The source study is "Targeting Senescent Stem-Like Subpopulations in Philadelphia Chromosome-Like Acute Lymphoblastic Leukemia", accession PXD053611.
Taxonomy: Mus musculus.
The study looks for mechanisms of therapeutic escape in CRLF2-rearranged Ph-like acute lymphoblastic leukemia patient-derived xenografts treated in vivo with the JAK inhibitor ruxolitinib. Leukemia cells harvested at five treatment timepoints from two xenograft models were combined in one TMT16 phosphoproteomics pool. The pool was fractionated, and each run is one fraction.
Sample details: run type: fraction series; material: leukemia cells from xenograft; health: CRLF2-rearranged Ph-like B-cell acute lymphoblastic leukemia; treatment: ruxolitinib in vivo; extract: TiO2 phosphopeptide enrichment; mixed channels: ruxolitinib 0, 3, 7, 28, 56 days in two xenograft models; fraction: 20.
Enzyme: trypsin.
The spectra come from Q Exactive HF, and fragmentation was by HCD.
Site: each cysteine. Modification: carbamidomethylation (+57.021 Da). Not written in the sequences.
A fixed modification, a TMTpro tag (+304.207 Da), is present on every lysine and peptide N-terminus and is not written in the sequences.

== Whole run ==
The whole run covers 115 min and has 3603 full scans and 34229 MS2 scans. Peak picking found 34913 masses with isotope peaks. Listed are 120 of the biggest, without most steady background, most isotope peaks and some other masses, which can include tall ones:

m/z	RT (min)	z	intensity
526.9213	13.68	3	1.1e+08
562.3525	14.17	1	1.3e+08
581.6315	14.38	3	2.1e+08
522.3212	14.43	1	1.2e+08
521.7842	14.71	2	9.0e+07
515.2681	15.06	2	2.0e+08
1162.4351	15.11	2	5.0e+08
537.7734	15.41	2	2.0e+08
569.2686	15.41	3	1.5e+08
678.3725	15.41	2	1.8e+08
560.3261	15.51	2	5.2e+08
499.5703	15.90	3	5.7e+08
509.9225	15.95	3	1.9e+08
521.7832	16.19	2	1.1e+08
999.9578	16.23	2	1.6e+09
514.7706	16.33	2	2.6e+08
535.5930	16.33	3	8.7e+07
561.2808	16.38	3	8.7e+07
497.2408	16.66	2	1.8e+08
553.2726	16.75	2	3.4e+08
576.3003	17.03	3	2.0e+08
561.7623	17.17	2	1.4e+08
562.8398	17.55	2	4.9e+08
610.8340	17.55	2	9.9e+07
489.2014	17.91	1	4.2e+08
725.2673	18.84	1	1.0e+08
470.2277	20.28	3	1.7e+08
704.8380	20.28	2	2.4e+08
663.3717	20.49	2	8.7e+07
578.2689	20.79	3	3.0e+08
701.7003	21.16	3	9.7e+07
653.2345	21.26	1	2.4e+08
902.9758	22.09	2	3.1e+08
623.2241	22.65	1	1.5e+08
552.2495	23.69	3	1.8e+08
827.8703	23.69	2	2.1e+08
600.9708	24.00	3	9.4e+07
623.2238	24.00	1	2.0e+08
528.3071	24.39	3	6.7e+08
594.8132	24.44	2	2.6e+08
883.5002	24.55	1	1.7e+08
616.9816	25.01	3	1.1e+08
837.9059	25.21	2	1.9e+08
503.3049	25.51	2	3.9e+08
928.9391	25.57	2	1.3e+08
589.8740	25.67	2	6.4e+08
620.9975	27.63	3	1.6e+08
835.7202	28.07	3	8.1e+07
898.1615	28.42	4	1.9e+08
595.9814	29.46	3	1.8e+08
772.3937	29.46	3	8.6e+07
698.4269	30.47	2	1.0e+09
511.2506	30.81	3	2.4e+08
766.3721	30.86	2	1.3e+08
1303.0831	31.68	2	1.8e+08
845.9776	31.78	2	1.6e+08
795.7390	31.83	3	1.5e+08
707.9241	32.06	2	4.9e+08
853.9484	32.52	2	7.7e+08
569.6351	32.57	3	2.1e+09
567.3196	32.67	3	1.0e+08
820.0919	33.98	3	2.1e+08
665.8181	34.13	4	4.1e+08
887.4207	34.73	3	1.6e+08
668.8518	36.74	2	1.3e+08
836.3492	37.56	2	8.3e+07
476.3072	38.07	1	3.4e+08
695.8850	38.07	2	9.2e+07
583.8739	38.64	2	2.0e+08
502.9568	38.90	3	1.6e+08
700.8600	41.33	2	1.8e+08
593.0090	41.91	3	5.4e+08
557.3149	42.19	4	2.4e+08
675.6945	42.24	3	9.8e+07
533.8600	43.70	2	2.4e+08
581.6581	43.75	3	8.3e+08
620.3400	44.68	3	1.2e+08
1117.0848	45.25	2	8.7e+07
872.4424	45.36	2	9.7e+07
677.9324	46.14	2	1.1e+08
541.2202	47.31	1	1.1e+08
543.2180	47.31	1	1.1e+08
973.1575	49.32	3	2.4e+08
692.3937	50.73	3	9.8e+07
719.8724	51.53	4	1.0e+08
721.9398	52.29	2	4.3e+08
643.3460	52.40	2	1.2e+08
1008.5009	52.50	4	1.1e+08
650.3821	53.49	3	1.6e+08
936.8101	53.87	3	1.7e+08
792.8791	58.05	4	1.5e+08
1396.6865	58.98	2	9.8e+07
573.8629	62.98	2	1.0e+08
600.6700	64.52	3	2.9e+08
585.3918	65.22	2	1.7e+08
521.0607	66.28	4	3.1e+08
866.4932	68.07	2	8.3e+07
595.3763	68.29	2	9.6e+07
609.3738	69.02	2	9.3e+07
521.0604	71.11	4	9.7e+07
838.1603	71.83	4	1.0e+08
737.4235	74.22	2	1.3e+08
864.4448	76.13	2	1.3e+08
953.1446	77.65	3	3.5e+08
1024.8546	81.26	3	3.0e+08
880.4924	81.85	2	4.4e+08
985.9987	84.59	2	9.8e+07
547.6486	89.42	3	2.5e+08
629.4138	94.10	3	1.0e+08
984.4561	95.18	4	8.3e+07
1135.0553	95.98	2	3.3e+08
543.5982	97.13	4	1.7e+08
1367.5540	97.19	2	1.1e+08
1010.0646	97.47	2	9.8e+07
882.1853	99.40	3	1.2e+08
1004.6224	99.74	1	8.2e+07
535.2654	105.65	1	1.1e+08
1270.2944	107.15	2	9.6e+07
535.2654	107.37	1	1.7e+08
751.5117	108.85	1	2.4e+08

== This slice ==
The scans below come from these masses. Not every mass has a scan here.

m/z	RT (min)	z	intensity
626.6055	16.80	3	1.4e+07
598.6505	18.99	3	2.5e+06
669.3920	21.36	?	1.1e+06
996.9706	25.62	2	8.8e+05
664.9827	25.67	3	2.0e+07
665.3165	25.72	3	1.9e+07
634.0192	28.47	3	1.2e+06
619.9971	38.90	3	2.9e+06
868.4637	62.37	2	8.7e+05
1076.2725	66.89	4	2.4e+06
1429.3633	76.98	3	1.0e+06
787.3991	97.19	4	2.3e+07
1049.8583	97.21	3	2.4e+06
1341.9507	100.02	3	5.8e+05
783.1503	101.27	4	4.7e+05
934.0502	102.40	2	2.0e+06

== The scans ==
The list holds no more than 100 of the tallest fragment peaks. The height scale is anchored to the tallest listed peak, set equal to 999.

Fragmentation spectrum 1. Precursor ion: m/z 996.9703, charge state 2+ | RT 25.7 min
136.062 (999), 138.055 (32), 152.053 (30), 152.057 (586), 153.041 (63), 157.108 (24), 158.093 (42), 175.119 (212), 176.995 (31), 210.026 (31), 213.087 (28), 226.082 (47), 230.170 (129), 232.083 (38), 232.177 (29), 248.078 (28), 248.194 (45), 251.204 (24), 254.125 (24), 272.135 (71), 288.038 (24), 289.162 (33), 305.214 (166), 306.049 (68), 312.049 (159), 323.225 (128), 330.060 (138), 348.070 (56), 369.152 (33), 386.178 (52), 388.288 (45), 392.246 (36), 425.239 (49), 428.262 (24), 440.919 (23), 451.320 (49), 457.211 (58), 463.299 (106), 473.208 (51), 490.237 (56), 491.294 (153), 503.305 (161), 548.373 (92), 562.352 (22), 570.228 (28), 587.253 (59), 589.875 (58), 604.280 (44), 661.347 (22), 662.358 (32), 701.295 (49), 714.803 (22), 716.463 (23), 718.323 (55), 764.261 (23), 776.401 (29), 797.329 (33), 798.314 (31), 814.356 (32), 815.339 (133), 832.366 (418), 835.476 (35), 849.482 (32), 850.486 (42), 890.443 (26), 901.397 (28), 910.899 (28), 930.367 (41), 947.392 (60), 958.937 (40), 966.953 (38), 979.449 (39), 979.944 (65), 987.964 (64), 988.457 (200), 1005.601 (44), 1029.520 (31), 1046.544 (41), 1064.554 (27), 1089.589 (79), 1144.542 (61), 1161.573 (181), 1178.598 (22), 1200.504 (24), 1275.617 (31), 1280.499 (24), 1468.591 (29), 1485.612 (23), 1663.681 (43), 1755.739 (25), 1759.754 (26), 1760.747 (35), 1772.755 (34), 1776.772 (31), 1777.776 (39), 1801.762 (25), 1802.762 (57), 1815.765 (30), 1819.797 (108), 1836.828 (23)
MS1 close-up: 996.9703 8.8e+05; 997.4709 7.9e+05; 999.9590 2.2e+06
Fragment annotation:
175.119	y1 +R
289.162	y2 +N
490.237	y4 +SN
604.280	y5 +N
718.323	y6 +N
832.366	y7 +N
947.392	y8 +D
491.294	b1 +W
662.358	b3 +GN
776.401	b4 +N
890.443	b5 +N
1046.544	b6 +R
1161.573	b7 +D
1275.617	b8 +N
157.108	y1-H2O
158.093	y1-NH3
272.135	y2-NH3
386.178	y3-NH3
473.208	y4-NH3
587.253	y5-NH3
701.295	y6-NH3
814.356	y7-H2O
815.339	y7-NH3
930.367	y8-NH3
1200.504	y10-NH3
714.803	y12-NH3^2
1485.612	y13-NH3
1029.520	b6-NH3
1144.542	b7-NH3
901.397	b13-NH3^2
463.299	a1
987.964	p-H2O^2
988.457	p-NH3^2
305.214	tag ion
Candidates, best first:
1) WGNNNRDNNNSNNR (confidence 99%)

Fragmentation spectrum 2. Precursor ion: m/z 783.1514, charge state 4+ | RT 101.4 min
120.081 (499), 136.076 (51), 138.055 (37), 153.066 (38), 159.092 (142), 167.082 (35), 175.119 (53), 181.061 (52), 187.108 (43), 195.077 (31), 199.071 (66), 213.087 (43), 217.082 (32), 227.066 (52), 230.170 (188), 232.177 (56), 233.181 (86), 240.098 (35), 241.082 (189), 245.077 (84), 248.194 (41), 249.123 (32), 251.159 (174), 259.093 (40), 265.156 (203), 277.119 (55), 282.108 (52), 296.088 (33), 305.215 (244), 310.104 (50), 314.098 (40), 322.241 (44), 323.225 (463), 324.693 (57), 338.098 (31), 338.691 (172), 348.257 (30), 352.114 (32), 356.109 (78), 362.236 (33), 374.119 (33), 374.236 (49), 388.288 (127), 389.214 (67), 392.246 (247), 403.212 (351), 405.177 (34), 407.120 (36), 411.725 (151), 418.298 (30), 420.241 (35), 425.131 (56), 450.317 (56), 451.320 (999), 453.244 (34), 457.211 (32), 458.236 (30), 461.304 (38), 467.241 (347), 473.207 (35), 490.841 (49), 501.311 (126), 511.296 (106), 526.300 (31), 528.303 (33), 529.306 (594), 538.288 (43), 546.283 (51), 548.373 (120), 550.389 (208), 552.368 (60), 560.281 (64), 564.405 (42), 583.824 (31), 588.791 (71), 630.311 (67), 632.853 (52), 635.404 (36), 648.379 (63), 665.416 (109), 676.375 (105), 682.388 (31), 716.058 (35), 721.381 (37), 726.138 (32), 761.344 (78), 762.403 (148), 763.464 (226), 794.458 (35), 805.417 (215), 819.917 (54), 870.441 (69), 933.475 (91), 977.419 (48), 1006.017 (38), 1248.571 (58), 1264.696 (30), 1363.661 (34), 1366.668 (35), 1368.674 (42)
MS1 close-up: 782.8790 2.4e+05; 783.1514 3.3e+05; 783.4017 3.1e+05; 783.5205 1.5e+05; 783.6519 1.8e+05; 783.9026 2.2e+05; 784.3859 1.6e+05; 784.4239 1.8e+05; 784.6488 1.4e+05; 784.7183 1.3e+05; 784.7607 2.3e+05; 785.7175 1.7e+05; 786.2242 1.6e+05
Fragment annotation:
451.320	y1 +K
552.368	y2 +T
763.464	y4 +PN
389.214	y7^3 +MRD
1264.696	y8 +V
632.853	y8^2
682.388	y9^2 +V
762.403	y10^2 +C
819.917	y11^2 +D
870.441	y12^2 +T
1006.017	y15^2 +GTL
392.246	b1 +S
529.306	b2 +H
265.156	b2^2
676.375	b3 +F
338.691	b3^2
805.417	b4 +E
403.212	b4^2
933.475	b5 +Q
467.241	b5^2
560.281	b6^2 +W
588.791	b7^2 +G
511.296	b2-H2O
458.236	b5-H2O^2
630.311	b8-H2O^2
501.311	a2
648.379	a3
199.071	internal-TD-H2O
213.087	internal-DP
217.082	internal-TD
249.123	internal-FE-CO
277.119	internal-FE
405.177	internal-FEQ
120.081	imm. F
159.092	imm. W
305.215	tag ion
Candidates, best first:
1) SHFEQWGTLTDCVVMRDPNTK (confidence 99%)

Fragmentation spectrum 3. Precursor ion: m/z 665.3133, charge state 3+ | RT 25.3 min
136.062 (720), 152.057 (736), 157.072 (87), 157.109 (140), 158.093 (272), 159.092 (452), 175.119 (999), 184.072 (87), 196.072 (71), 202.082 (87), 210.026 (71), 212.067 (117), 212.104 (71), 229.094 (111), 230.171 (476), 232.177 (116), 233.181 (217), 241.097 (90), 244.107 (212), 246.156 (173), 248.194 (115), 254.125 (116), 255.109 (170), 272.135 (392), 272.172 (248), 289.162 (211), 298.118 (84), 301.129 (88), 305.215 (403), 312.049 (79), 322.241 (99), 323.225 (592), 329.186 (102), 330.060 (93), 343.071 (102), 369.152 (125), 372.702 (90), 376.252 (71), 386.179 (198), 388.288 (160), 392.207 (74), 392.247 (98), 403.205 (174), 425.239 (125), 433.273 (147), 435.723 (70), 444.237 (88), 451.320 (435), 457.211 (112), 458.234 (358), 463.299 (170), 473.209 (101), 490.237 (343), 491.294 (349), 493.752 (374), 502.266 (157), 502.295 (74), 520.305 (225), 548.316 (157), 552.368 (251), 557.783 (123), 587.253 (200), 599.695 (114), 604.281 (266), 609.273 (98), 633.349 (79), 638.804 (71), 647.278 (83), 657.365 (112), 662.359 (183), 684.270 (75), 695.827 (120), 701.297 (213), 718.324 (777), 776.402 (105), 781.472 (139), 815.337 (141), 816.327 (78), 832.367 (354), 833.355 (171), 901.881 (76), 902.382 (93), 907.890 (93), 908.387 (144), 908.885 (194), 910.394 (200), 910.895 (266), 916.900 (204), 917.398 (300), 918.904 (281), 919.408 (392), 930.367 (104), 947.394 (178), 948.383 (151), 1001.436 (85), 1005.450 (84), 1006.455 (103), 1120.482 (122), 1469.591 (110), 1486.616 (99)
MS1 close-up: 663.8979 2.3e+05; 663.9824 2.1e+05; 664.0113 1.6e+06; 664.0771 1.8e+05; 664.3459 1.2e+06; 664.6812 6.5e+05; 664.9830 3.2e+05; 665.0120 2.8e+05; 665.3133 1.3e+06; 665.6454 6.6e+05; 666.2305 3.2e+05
Against scan 1, this peptide measures about 0.99 Da heavier. The peaks in common include that scan's b1, b3, b4, y1, y2, y4, y5 and y6. Shifted by that mass: scan 1's y7 to 833.355, y8 to 948.383.
Fragment annotation:
175.119	y1 +R
289.162	y2 +N
403.205	y3 +N
490.237	y4 +S
604.281	y5 +N
718.324	y6 +N
833.355	y7 +N[+0.9840]
948.383	y8 +D
491.294	b1 +W
548.316	b2 +G
662.359	b3 +N
776.402	b4 +N
638.804	b8^2
695.827	b9^2 +N
157.109	y1-H2O
158.093	y1-NH3
272.135	y2-NH3
386.179	y3-NH3
473.209	y4-NH3
587.253	y5-NH3
701.297	y6-NH3
815.337	y7-H2O
816.327	y7-NH3
930.367	y8-H2O
1486.616	y13-NH3
463.299	a1
159.092	imm. W
305.215	tag ion
Candidates, best first:
1) WGNNNRDN[+0.9840]NNSNNR (confidence 65%)
2) WGNNN[+0.9840]RDNNNSNNR (confidence 25%)
3) WGNN[+0.9840]NRDNNNSNNR (confidence 5%)
The doubt is over which residue is modified.

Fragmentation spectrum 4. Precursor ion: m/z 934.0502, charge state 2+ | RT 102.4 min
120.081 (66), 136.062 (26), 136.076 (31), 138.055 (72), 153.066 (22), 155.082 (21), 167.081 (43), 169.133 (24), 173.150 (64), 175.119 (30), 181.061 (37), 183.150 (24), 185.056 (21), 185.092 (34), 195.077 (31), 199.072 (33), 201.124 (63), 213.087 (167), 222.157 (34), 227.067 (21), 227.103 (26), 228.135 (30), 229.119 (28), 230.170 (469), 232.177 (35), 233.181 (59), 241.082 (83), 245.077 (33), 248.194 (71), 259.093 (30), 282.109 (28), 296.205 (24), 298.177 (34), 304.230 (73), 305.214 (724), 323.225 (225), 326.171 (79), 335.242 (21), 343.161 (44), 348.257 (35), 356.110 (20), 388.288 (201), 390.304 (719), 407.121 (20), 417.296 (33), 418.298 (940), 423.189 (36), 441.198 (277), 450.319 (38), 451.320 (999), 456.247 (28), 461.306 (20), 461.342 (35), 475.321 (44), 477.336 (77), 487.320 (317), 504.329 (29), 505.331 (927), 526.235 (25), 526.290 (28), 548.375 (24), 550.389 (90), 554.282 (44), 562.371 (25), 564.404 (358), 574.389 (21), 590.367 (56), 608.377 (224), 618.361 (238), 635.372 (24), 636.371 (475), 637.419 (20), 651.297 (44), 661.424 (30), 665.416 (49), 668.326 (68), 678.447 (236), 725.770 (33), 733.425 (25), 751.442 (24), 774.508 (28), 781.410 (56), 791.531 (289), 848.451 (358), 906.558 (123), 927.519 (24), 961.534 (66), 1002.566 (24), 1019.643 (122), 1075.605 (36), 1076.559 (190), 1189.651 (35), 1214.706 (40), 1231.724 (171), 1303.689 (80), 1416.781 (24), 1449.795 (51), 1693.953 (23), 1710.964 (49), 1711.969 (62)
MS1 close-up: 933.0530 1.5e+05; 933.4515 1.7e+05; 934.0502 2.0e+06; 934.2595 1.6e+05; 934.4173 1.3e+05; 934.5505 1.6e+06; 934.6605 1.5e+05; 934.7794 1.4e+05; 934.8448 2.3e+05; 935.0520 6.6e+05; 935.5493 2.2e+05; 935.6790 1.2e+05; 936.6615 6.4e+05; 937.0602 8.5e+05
Fragment annotation: nothing assigned
Candidates, best first: unknown

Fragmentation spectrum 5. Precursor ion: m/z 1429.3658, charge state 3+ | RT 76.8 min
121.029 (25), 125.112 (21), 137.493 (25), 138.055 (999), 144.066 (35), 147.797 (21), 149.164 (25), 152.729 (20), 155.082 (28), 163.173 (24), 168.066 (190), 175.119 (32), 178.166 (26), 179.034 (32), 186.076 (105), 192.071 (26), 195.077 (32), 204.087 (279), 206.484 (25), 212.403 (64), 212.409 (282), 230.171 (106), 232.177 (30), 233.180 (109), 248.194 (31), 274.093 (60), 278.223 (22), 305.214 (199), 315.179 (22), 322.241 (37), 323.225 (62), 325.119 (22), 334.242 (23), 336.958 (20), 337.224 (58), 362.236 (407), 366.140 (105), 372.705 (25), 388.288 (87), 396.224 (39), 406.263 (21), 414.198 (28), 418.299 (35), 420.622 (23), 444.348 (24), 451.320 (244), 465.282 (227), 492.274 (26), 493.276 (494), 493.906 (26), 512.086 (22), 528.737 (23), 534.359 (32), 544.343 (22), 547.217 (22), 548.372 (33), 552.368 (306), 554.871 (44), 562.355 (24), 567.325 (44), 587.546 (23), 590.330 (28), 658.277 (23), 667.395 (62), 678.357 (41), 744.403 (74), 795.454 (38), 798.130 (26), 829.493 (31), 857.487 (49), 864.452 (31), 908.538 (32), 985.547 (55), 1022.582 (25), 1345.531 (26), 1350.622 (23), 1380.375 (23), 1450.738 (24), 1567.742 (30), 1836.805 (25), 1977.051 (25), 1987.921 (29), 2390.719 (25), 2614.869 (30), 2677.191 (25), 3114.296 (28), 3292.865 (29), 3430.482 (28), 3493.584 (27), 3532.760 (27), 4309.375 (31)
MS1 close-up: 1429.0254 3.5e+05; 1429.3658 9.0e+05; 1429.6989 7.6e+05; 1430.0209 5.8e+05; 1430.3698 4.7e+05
Fragment annotation:
451.320	y1 +K
552.368	y2 +T
667.395	y3 +D
795.454	y4 +Q
908.538	y5 +L
1022.582	y6 +N
1567.742	y11
362.236	b1 +G
493.276	b2 +M
590.330	b3 +P
744.403	b5 +PG
857.487	b6 +L
985.547	b7 +Q
534.359	y2-H2O
334.242	a1
465.282	a2
829.493	a6
396.224	internal-PGLQ
305.214	tag ion
Candidates, best first:
1) GMPPGLQGQS[+79.9663]VSSGSSEIKSDDEGDENLQDTK selected as M+1 (confidence 20%)
2) GMPPGLQGQSVSSGSSEIKS[+79.9663]DDEGDENLQDTK selected as M+1 (confidence 15%)
3) GMPPGLQGQSVS[+79.9663]SGSSEIKSDDEGDENLQDTK selected as M+1 (confidence 15%)
4) GMPPGLQGQSVSSGSS[+79.9663]EIKSDDEGDENLQDTK selected as M+1 (confidence 15%)
5) something unlisted (confidence 35%)
The doubt is over which residue is modified.

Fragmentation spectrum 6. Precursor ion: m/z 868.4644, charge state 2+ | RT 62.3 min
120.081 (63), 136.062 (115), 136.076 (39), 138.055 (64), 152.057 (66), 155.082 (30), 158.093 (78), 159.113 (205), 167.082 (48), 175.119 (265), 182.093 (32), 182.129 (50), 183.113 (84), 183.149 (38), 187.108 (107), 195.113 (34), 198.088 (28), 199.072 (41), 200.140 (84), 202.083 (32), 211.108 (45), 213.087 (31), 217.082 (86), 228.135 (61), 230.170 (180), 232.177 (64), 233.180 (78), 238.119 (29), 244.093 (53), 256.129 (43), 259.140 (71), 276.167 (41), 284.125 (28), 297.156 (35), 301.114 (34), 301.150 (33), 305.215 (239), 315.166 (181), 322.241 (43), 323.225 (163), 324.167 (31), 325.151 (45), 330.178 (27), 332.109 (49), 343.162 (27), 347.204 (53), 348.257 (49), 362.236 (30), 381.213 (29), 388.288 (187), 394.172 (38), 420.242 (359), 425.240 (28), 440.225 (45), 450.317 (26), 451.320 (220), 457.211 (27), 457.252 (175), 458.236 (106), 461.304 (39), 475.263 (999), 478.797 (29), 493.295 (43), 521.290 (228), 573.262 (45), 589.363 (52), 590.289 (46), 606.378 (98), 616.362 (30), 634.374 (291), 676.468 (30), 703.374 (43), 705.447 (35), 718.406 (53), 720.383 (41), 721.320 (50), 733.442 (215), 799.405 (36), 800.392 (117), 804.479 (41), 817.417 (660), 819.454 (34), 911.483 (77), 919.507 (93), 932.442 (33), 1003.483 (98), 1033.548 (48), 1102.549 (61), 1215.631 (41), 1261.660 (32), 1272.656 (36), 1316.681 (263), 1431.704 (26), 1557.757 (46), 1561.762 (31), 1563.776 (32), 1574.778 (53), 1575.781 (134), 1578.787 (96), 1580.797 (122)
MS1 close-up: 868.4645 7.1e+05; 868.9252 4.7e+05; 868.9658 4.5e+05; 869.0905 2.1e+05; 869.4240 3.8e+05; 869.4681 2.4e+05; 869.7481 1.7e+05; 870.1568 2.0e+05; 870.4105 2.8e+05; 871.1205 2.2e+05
Fragment annotation:
175.119	y1 +R
276.167	y2 +T
347.204	y3 +A
475.263	y4 +Q
590.289	y5 +D
703.374	y6 +L
817.417	y7 +N
932.442	y8 +N[+0.9840]
1003.483	y9 +A
1102.549	y10 +V
1215.631	y11 +L
1316.681	y12 +T
420.242	b1 +D
521.290	b2 +T
634.374	b3 +L
733.442	b4 +V
804.479	b5 +A
919.507	b6 +N[+0.9840]
1033.548	b7 +N
1261.660	b9 +LD
158.093	y1-NH3
259.140	y2-NH3
330.178	y3-NH3
457.252	y4-H2O
458.236	y4-NH3
573.262	y5-NH3
799.405	y7-H2O
800.392	y7-NH3
616.362	b3-H2O
493.295	a2
606.378	a3
705.447	a4
200.140	internal-NL-CO
228.135	internal-NL
244.093	internal-DQ
301.114	internal-AN[+0.9840]N
301.150	internal-QAT
343.162	internal-N[+0.9840]NL
305.215	tag ion
Candidates, best first:
1) DTLVAN[+0.9840]NLDQATR (confidence 99%)

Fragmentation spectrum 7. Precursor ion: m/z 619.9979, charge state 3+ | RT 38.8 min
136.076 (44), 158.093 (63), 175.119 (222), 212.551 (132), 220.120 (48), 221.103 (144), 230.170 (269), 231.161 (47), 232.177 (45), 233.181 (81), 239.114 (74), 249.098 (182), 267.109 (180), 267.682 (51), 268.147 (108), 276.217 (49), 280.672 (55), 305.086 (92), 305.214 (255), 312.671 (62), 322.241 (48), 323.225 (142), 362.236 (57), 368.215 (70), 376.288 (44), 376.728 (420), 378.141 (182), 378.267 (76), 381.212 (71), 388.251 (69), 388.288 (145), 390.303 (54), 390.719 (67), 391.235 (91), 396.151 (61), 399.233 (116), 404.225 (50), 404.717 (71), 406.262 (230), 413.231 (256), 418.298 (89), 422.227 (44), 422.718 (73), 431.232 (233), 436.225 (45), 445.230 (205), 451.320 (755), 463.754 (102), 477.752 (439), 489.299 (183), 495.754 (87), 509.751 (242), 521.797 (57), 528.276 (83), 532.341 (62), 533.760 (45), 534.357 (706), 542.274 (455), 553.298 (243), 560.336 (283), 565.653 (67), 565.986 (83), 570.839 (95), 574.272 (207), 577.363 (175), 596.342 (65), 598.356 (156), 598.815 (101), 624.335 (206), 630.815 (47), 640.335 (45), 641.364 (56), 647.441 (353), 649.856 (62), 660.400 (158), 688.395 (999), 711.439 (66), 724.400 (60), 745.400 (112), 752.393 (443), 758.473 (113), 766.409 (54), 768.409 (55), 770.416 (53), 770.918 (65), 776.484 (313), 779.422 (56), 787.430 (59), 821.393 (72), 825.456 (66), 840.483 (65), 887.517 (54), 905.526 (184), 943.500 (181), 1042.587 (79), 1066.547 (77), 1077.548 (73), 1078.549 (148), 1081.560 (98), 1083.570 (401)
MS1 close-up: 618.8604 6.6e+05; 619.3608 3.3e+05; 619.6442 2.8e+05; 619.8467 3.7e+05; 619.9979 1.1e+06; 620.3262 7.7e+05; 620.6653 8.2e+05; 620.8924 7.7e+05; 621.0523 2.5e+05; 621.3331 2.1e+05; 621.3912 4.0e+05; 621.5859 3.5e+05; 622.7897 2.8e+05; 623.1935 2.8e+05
Fragment annotation:
451.320	y1 +K
598.356	y2 +M[+15.9949]
711.439	y3 +L
840.483	y4 +E
406.262	b1 +T
553.298	b2 +M[+15.9949]
624.335	b3 +A
752.393	b4 +Q
445.230	b5^2 +H
509.751	b6^2 +E
574.272	b7^2 +E
630.815	b8^2 +L
534.357	y2-CH4SO
647.441	y3-CH4SO
776.484	y4-CH4SO
905.526	y5-CH4SO
1042.587	y6-CH4SO
489.299	b2-CH4SO
560.336	b3-CH4SO
688.395	b4-CH4SO
825.456	b5-CH4SO
436.225	b5-H2O^2
378.267	a1
596.342	a3
724.400	a4
378.141	internal-HEE-H2O
396.151	internal-HEE
305.214	tag ion
Candidates, best first:
1) TM[+15.9949]AQHEELM[+15.9949]K (confidence 99%)

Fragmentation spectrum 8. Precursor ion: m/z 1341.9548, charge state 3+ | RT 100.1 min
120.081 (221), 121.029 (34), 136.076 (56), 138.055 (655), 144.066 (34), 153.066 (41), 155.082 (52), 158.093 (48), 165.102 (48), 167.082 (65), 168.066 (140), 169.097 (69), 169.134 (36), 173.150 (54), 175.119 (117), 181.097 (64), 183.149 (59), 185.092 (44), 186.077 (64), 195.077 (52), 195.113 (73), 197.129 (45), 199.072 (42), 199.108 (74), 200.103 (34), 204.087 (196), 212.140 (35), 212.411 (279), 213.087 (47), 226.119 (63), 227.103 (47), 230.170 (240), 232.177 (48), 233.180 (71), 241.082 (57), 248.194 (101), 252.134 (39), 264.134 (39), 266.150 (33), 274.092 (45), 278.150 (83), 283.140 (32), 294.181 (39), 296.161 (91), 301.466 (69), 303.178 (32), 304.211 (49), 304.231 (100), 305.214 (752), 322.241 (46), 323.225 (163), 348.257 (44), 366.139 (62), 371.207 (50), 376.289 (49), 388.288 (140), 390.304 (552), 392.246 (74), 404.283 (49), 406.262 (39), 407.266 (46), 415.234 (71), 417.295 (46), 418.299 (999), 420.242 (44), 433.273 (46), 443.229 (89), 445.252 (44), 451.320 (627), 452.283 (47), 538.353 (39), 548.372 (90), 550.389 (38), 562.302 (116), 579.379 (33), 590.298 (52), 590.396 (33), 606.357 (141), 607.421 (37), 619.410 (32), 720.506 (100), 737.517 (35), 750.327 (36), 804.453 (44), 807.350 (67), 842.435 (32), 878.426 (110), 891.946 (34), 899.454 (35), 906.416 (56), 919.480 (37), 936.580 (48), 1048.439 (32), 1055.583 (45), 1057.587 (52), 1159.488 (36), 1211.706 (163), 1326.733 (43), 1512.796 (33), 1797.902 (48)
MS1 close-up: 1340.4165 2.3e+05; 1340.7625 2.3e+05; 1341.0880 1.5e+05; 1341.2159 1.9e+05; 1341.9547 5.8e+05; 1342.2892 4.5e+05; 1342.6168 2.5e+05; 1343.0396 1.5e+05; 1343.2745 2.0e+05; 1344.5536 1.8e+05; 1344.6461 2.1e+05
Fragment annotation:
451.320	y1 +K
607.421	y2 +R
304.211	y2^2
720.506	y3 +L
936.580	y5 +SE
1211.706	y7 +FQ
606.357	y7^2
1326.733	y8 +D
1512.796	y10 +GE
842.435	y12^2 +GN
1797.902	y13 +N
899.454	y13^2
418.299	b1 +L
590.396	y2-NH3
390.304	a1
120.081	imm. F
305.214	tag ion
Candidates, best first:
1) LPPT[+79.9663]FFCGVCSDTDEDNGNGEDFQSELRK selected as M+1 (confidence 80%)
2) LPPTFFCGVCS[+79.9663]DTDEDNGNGEDFQSELRK selected as M+1 (confidence 5%)
3) something unlisted (confidence 15%)
The doubt is over which residue is modified.

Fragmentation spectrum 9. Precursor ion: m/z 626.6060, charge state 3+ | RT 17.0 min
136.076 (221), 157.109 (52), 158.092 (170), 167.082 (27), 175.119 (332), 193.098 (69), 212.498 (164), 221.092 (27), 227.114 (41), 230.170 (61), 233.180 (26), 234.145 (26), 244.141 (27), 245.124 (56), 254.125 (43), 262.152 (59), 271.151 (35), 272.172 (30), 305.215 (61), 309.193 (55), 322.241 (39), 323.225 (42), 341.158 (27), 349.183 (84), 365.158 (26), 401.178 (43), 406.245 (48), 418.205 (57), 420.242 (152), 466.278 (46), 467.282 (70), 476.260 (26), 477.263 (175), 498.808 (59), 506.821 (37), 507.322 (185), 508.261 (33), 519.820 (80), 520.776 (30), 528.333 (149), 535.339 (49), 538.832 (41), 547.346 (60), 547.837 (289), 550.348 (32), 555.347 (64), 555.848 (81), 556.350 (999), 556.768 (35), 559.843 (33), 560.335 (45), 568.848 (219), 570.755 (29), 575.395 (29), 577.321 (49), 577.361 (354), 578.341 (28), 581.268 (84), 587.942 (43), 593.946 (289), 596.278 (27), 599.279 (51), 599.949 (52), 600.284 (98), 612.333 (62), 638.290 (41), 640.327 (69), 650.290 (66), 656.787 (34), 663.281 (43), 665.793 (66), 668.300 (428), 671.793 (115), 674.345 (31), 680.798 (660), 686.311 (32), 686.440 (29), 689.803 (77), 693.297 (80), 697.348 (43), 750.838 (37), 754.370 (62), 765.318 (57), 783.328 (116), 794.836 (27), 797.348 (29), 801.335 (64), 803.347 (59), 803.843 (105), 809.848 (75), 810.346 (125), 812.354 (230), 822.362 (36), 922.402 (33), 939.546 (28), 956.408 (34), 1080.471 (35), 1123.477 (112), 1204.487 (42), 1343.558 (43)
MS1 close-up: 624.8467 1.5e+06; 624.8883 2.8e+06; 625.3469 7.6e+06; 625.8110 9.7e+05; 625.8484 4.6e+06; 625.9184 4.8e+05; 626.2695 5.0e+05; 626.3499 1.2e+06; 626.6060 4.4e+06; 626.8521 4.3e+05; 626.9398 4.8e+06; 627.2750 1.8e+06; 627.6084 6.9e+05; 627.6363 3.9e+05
Fragment annotation:
175.119	y1 +R
262.152	y2 +S
349.183	y3 +S
420.242	b1 +D
477.263	b2 +G
640.327	b3 +Y
697.348	b4 +G
754.370	b5 +G
556.768	b8^2 +SRD
600.284	b9^2 +S
765.318	b11^2 +YS[+79.9663]
157.109	y1-H2O
158.092	y1-NH3
244.141	y2-H2O
245.124	y2-NH3
418.205	y4-H3PO4
581.268	y5-H3PO4
668.300	y6-H3PO4
783.328	y7-H3PO4
570.755	y11-H3PO4^2
680.798	y13-H3PO4^2
612.333	a3
593.946	p-H3PO4^3
136.076	imm. Y
305.215	tag ion
Candidates, best first:
1) DGYGGSRDSYS[+79.9663]SSR (confidence 80%)
2) DGYGGSRDS[+79.9663]YSSSR (confidence 10%)
3) DGYGGS[+79.9663]RDSYSSSR (confidence 5%)
The doubt is over which residue is modified.

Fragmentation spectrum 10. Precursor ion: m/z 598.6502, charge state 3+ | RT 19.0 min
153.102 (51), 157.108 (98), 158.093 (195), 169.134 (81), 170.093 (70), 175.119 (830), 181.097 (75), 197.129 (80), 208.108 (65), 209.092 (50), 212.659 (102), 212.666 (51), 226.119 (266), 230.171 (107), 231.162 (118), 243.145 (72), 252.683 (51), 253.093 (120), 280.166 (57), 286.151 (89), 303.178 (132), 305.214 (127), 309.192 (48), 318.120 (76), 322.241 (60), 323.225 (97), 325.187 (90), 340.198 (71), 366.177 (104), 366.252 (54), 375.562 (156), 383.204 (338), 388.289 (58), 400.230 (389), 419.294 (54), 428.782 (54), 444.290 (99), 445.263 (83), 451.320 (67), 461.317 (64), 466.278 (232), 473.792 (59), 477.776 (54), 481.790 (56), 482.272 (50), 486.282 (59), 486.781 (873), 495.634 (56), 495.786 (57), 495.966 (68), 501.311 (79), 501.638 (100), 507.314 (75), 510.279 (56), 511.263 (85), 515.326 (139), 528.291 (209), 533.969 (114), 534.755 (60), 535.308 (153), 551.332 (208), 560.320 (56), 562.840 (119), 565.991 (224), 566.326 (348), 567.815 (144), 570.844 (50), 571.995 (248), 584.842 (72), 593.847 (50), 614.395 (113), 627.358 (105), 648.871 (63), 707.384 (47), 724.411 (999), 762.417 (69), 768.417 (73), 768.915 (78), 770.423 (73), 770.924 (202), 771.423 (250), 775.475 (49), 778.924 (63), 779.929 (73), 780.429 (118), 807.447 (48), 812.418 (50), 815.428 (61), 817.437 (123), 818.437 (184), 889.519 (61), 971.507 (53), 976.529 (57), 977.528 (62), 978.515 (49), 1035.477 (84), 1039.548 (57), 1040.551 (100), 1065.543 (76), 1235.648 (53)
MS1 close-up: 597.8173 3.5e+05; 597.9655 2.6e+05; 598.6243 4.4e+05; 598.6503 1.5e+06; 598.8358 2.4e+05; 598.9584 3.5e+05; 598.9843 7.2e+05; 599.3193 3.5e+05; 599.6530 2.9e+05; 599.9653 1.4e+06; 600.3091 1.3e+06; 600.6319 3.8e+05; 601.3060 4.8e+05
Fragment annotation:
175.119	y1 +R
303.178	y2 +Q
400.230	y3 +P
528.291	y4 +Q
627.358	y5 +V
724.411	y6 +P
461.317	b1 +R
231.162	b1^2
775.475	b5
889.519	b6 +N
445.263	b6^2
157.108	y1-H2O
158.093	y1-NH3
286.151	y2-NH3
383.204	y3-NH3
510.279	y4-H2O
511.263	y4-NH3
707.384	y6-NH3
807.447	y7-H3PO4
978.515	y9-H3PO4
1065.543	y10-H3PO4
1235.648	y12-H3PO4
515.326	b2-NH3
614.395	b3-NH3
486.781	b7-H3PO4^2
535.308	b8-H3PO4^2
584.842	b9-H3PO4^2
648.871	b10-H3PO4^2
565.991	p-H3PO4^3
169.134	internal-PV-CO
197.129	internal-PV
226.119	internal-QP
325.187	internal-PVQ
305.214	tag ion
566.326	p-H3PO4^3 isotope
Candidates, best first:
1) RAVSGNT[+79.9663]PVQPQR (confidence 99%)

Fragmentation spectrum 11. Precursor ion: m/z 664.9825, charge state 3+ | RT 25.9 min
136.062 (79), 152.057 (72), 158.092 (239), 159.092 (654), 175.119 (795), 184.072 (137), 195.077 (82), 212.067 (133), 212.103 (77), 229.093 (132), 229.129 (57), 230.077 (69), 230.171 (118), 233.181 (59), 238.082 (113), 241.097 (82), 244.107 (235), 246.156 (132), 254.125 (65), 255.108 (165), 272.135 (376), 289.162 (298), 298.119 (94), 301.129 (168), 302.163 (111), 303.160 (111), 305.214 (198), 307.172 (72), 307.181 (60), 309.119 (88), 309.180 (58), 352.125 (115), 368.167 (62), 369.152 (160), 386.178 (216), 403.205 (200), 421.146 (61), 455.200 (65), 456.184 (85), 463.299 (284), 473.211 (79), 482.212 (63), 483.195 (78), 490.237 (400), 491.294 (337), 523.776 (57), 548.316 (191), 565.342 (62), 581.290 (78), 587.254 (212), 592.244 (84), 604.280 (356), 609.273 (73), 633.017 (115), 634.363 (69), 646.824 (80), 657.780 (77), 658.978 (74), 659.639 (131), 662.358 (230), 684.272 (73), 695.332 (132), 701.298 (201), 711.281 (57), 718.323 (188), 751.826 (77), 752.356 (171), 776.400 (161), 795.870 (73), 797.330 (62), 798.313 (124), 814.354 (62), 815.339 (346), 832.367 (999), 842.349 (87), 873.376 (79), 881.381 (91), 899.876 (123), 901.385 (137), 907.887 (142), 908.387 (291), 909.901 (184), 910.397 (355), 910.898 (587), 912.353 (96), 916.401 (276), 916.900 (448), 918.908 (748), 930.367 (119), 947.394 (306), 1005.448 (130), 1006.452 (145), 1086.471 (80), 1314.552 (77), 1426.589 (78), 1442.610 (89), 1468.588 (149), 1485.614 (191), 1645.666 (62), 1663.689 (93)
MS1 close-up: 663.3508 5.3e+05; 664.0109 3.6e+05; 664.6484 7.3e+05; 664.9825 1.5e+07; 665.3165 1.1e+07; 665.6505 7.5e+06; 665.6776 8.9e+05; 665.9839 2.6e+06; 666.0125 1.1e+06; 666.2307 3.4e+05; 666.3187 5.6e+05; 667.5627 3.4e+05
Same neutral mass as scan 1, in a different charge state and at about the same time. The peaks in common include scan 1's b4, y1, y2, y4, y5, y6, y7 and y8.
Fragment annotation:
175.119	y1 +R
289.162	y2 +N
403.205	y3 +N
490.237	y4 +S
604.280	y5 +N
718.323	y6 +N
832.367	y7 +N
947.394	y8 +D
609.273	y10^2 +NR
751.826	y13^2 +GNN
491.294	b1 +W
548.316	b2 +G
662.358	b3 +N
776.400	b4 +N
523.776	b6^2 +NR
581.290	b7^2 +D
695.332	b9^2 +NN
752.356	b10^2 +N
795.870	b11^2 +S
158.092	y1-NH3
272.135	y2-NH3
386.178	y3-NH3
473.211	y4-NH3
587.254	y5-NH3
701.298	y6-NH3
814.354	y7-H2O
815.339	y7-NH3
930.367	y8-NH3
1086.471	y9-NH3
1314.552	y11-NH3
657.780	y11-NH3^2
1485.614	y13-NH3
463.299	a1
634.363	a3
658.978	p-H2O^3
229.093	internal-NN
230.077	internal-DN
159.092	imm. W
305.214	tag ion
Candidates, best first:
1) WGNNNRDNNNSNNR (confidence 99%)

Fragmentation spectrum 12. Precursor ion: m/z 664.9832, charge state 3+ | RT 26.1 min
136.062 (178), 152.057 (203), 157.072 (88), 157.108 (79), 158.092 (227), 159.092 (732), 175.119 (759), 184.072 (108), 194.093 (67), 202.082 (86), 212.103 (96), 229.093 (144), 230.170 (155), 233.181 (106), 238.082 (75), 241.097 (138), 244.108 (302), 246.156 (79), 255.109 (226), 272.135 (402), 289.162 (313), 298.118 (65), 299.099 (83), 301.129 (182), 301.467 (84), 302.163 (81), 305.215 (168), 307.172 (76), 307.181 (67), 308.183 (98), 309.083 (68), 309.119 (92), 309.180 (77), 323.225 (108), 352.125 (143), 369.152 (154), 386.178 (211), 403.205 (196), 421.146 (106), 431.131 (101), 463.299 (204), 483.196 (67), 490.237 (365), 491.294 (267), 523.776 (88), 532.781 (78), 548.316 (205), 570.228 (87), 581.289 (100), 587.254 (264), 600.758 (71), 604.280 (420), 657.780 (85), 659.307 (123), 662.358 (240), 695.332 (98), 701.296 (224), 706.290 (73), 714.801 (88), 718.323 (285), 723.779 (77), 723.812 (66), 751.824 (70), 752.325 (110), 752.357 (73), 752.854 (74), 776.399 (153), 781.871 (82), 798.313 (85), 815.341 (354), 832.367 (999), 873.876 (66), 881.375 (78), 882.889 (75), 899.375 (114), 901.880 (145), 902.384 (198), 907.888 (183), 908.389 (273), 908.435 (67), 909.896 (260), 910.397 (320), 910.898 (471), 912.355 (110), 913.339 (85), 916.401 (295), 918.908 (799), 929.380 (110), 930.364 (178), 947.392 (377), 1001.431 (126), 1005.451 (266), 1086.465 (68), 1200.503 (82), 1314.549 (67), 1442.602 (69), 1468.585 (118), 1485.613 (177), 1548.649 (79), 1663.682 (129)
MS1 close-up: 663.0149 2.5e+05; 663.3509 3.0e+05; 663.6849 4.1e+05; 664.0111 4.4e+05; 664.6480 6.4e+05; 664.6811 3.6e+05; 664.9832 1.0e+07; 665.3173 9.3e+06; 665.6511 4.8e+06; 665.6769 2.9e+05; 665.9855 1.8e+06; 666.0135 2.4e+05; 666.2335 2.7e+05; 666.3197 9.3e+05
Same neutral mass as scan 1, at another charge and at about the same time. The peaks in common include scan 1's b4, y1, y2, y4, y5, y6, y7 and y8.
Fragment annotation:
175.119	y1 +R
289.162	y2 +N
403.205	y3 +N
490.237	y4 +S
604.280	y5 +N
718.323	y6 +N
832.367	y7 +N
947.392	y8 +D
751.824	y13^2
491.294	b1 +W
548.316	b2 +G
662.358	b3 +N
776.399	b4 +N
523.776	b6^2 +NR
581.289	b7^2 +D
695.332	b9^2 +NN
752.357	b10^2 +N
157.108	y1-H2O
158.092	y1-NH3
272.135	y2-NH3
386.178	y3-NH3
587.254	y5-NH3
701.296	y6-NH3
815.341	y7-NH3
929.380	y8-H2O
930.364	y8-NH3
1086.465	y9-NH3
1200.503	y10-NH3
600.758	y10-NH3^2
1314.549	y11-NH3
657.780	y11-NH3^2
714.801	y12-NH3^2
1485.613	y13-NH3
463.299	a1
659.307	p-NH3^3
184.072	internal-NS-H2O
202.082	internal-NS
229.093	internal-NN
159.092	imm. W
305.215	tag ion
752.325	y13^2 isotope
752.854	b10^2 isotope
Candidates, best first:
1) WGNNNRDNNNSNNR (confidence 99%)

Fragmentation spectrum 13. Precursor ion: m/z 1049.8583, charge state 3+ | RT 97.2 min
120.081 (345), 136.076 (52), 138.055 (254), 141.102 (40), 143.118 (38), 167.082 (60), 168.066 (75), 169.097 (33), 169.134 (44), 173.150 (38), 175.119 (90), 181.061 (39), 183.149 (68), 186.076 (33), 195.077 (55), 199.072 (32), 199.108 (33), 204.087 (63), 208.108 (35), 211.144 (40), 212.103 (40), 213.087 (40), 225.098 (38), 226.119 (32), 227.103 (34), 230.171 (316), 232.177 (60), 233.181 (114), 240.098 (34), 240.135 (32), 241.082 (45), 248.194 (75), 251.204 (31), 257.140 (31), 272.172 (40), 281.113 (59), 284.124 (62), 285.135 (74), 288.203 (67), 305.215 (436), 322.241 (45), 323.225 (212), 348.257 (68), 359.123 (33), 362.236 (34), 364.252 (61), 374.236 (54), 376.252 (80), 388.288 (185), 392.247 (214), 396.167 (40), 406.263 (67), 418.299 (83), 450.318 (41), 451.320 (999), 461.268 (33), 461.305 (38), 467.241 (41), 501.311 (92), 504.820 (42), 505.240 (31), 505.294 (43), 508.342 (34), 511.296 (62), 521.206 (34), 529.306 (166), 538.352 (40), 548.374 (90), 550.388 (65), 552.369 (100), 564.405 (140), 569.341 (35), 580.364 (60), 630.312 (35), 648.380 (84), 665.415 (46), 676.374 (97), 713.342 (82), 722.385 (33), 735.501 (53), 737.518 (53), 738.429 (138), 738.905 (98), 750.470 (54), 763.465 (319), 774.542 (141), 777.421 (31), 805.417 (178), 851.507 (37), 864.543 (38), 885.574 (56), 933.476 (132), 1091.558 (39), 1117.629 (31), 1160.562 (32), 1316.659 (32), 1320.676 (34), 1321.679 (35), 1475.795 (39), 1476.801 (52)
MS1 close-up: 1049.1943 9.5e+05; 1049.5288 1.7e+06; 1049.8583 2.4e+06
Fragment annotation:
451.320	y1 +K
552.369	y2 +T
763.465	y4 +PN
392.247	b1 +S
529.306	b2 +H
676.374	b3 +F
805.417	b4 +E
933.476	b5 +Q
467.241	b5^2
1117.629	y7-CH4SO
1475.795	y10-CH4SO
511.296	b2-H2O
630.312	b8-H2O^2
364.252	a1
501.311	a2
648.380	a3
777.421	a4
120.081	imm. F
305.215	tag ion
1476.801	y10-CH4SO isotope
Candidates, best first:
1) SHFEQWGTLTDCVVM[+15.9949]RDPNTK selected as M+2 (confidence 75%)
2) something unlisted (confidence 25%)

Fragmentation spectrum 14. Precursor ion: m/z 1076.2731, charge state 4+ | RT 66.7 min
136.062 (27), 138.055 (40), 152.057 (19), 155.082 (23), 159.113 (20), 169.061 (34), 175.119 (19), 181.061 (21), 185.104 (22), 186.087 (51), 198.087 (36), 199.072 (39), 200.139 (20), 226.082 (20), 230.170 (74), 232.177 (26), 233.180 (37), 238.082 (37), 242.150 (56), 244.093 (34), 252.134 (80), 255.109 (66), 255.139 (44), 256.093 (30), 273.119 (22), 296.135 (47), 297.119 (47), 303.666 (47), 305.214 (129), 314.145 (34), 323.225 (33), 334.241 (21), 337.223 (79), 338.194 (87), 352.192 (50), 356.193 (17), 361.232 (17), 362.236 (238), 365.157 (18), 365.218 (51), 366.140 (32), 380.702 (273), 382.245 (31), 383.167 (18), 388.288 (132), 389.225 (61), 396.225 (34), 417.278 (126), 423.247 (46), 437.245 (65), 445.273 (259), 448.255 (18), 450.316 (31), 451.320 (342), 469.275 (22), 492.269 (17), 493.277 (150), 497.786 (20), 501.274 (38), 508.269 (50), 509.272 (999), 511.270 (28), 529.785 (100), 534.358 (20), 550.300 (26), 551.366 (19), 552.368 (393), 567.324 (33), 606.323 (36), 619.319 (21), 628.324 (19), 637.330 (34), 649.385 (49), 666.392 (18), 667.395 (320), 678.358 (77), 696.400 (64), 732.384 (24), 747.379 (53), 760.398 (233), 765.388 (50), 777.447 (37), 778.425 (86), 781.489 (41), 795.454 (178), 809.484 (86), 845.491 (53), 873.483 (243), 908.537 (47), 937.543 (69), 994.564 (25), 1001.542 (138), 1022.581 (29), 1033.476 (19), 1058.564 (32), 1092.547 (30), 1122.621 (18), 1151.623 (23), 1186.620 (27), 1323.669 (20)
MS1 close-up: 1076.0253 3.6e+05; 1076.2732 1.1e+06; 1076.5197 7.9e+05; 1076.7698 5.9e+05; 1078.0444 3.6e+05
Fragment annotation:
451.320	y1 +K
552.368	y2 +T
667.395	y3 +D
795.454	y4 +Q
908.537	y5 +L
1022.581	y6 +N
1151.623	y7 +E
1323.669	y9 +GD
362.236	b1 +G
509.272	b2 +M[+15.9949]
606.323	b3 +P
760.398	b5 +PG
873.483	b6 +L
1001.542	b7 +Q
1058.564	b8 +G
1186.620	b9 +Q
534.358	y2-H2O
649.385	y3-H2O
777.447	y4-H2O
778.425	y4-NH3
389.225	y4-H2O^2
1092.547	y14-H3PO4^2
445.273	b2-CH4SO
696.400	b5-CH4SO
809.484	b6-CH4SO
937.543	b7-CH4SO
994.564	b8-CH4SO
1122.621	b9-CH4SO
334.241	a1
845.491	a6
155.082	internal-PG
186.087	internal-QG
226.082	internal-EN-H2O
242.150	internal-LQ
244.093	internal-EN
252.134	internal-PPG
255.109	internal-GQS-H2O
273.119	internal-GQS
314.145	internal-QGQ
356.193	internal-NLQ
365.218	internal-PPGL
396.225	internal-PGLQ
493.277	internal-PPGLQ
550.300	internal-PPGLQG
305.214	tag ion
Candidates, best first:
1) GM[+15.9949]PPGLQGQSVSSGSSEIKS[+79.9663]DDEGDENLQDTK selected as M+1 (confidence 50%)
2) GM[+15.9949]PPGLQGQS[+79.9663]VSSGSSEIKSDDEGDENLQDTK selected as M+1 (confidence 10%)
3) GM[+15.9949]PPGLQGQSVSSGS[+79.9663]SEIKSDDEGDENLQDTK selected as M+1 (confidence 10%)
4) GM[+15.9949]PPGLQGQSVSS[+79.9663]GSSEIKSDDEGDENLQDTK selected as M+1 (confidence 10%)
5) something unlisted (confidence 20%)
The doubt is over which residue is modified.

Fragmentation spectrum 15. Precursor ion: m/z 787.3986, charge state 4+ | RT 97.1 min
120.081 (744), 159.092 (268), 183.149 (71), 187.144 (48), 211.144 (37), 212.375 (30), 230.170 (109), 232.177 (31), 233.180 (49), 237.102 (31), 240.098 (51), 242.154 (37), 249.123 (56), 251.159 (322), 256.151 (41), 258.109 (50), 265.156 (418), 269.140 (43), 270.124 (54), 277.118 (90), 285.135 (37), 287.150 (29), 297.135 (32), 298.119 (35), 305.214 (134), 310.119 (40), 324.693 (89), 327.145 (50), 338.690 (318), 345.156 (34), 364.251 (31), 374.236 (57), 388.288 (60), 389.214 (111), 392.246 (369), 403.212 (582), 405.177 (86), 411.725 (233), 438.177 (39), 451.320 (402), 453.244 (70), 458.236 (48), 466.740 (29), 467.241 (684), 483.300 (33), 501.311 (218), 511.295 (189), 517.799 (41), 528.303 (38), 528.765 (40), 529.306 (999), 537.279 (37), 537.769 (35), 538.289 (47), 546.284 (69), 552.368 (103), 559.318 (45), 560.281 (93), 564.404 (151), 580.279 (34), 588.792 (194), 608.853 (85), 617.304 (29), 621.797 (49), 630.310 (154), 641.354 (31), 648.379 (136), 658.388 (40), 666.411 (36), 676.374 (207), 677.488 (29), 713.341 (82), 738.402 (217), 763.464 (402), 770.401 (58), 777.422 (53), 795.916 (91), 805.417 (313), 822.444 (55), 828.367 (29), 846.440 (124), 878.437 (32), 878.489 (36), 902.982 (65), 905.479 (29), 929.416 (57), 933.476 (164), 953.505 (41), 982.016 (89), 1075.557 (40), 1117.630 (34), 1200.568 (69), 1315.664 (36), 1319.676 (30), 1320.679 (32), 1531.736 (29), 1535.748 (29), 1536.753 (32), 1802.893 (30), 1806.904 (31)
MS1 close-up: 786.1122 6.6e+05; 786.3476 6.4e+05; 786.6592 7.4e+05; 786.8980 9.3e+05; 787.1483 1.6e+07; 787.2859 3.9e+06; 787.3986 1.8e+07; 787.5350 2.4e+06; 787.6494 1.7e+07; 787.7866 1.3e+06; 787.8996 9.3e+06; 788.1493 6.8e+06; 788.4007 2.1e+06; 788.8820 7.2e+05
Fragment annotation:
451.320	y1 +K
552.368	y2 +T
666.411	y3 +N
763.464	y4 +P
878.489	y5 +D
517.799	y6^2 +R
770.401	y10^2
878.437	y12^2 +TD
392.246	b1 +S
529.306	b2 +H
265.156	b2^2
676.374	b3 +F
338.690	b3^2
805.417	b4 +E
403.212	b4^2
933.476	b5 +Q
467.241	b5^2
560.281	b6^2 +W
588.792	b7^2 +G
1117.630	y7-CH4SO
738.402	y10-CH4SO^2
846.440	y12-CH4SO^2
511.295	b2-H2O
256.151	b2-H2O^2
458.236	b5-H2O^2
580.279	b7-NH3^2
630.310	b8-H2O^2
364.251	a1
501.311	a2
648.379	a3
777.422	a4
905.479	a5
240.098	internal-EQ-H2O
249.123	internal-FE-CO
258.109	internal-EQ
277.118	internal-FE
285.135	internal-HF
327.145	internal-WGT-H2O
345.156	internal-WGT
405.177	internal-FEQ
120.081	imm. F
159.092	imm. W
305.214	tag ion
Candidates, best first:
1) SHFEQWGTLTDCVVM[+15.9949]RDPNTK selected as M+1 (confidence 99%)

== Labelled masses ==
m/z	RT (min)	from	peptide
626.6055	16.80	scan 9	DGYGGSRDSYS[+79.9663]SSR (site uncertain)
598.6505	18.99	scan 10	RAVSGNT[+79.9663]PVQPQR
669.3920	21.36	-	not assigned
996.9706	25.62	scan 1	WGNNNRDNNNSNNR
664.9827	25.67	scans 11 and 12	WGNNNRDNNNSNNR
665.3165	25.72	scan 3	WGNNNRDN[+0.9840]NNSNNR (site uncertain)
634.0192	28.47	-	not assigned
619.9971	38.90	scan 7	TM[+15.9949]AQHEELM[+15.9949]K
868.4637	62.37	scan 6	DTLVAN[+0.9840]NLDQATR
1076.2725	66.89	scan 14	GM[+15.9949]PPGLQGQSVSSGSSEIKS[+79.9663]DDEGDENLQDTK selected as M+1 (only a guess)
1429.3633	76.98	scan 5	GMPPGLQGQS[+79.9663]VSSGSSEIKSDDEGDENLQDTK selected as M+1 (only a guess)
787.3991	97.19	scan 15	SHFEQWGTLTDCVVM[+15.9949]RDPNTK selected as M+1
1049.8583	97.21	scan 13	SHFEQWGTLTDCVVM[+15.9949]RDPNTK selected as M+2 (uncertain)
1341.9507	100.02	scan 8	LPPT[+79.9663]FFCGVCSDTDEDNGNGEDFQSELRK selected as M+1 (site uncertain)
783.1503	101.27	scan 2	SHFEQWGTLTDCVVMRDPNTK
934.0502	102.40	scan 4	not assigned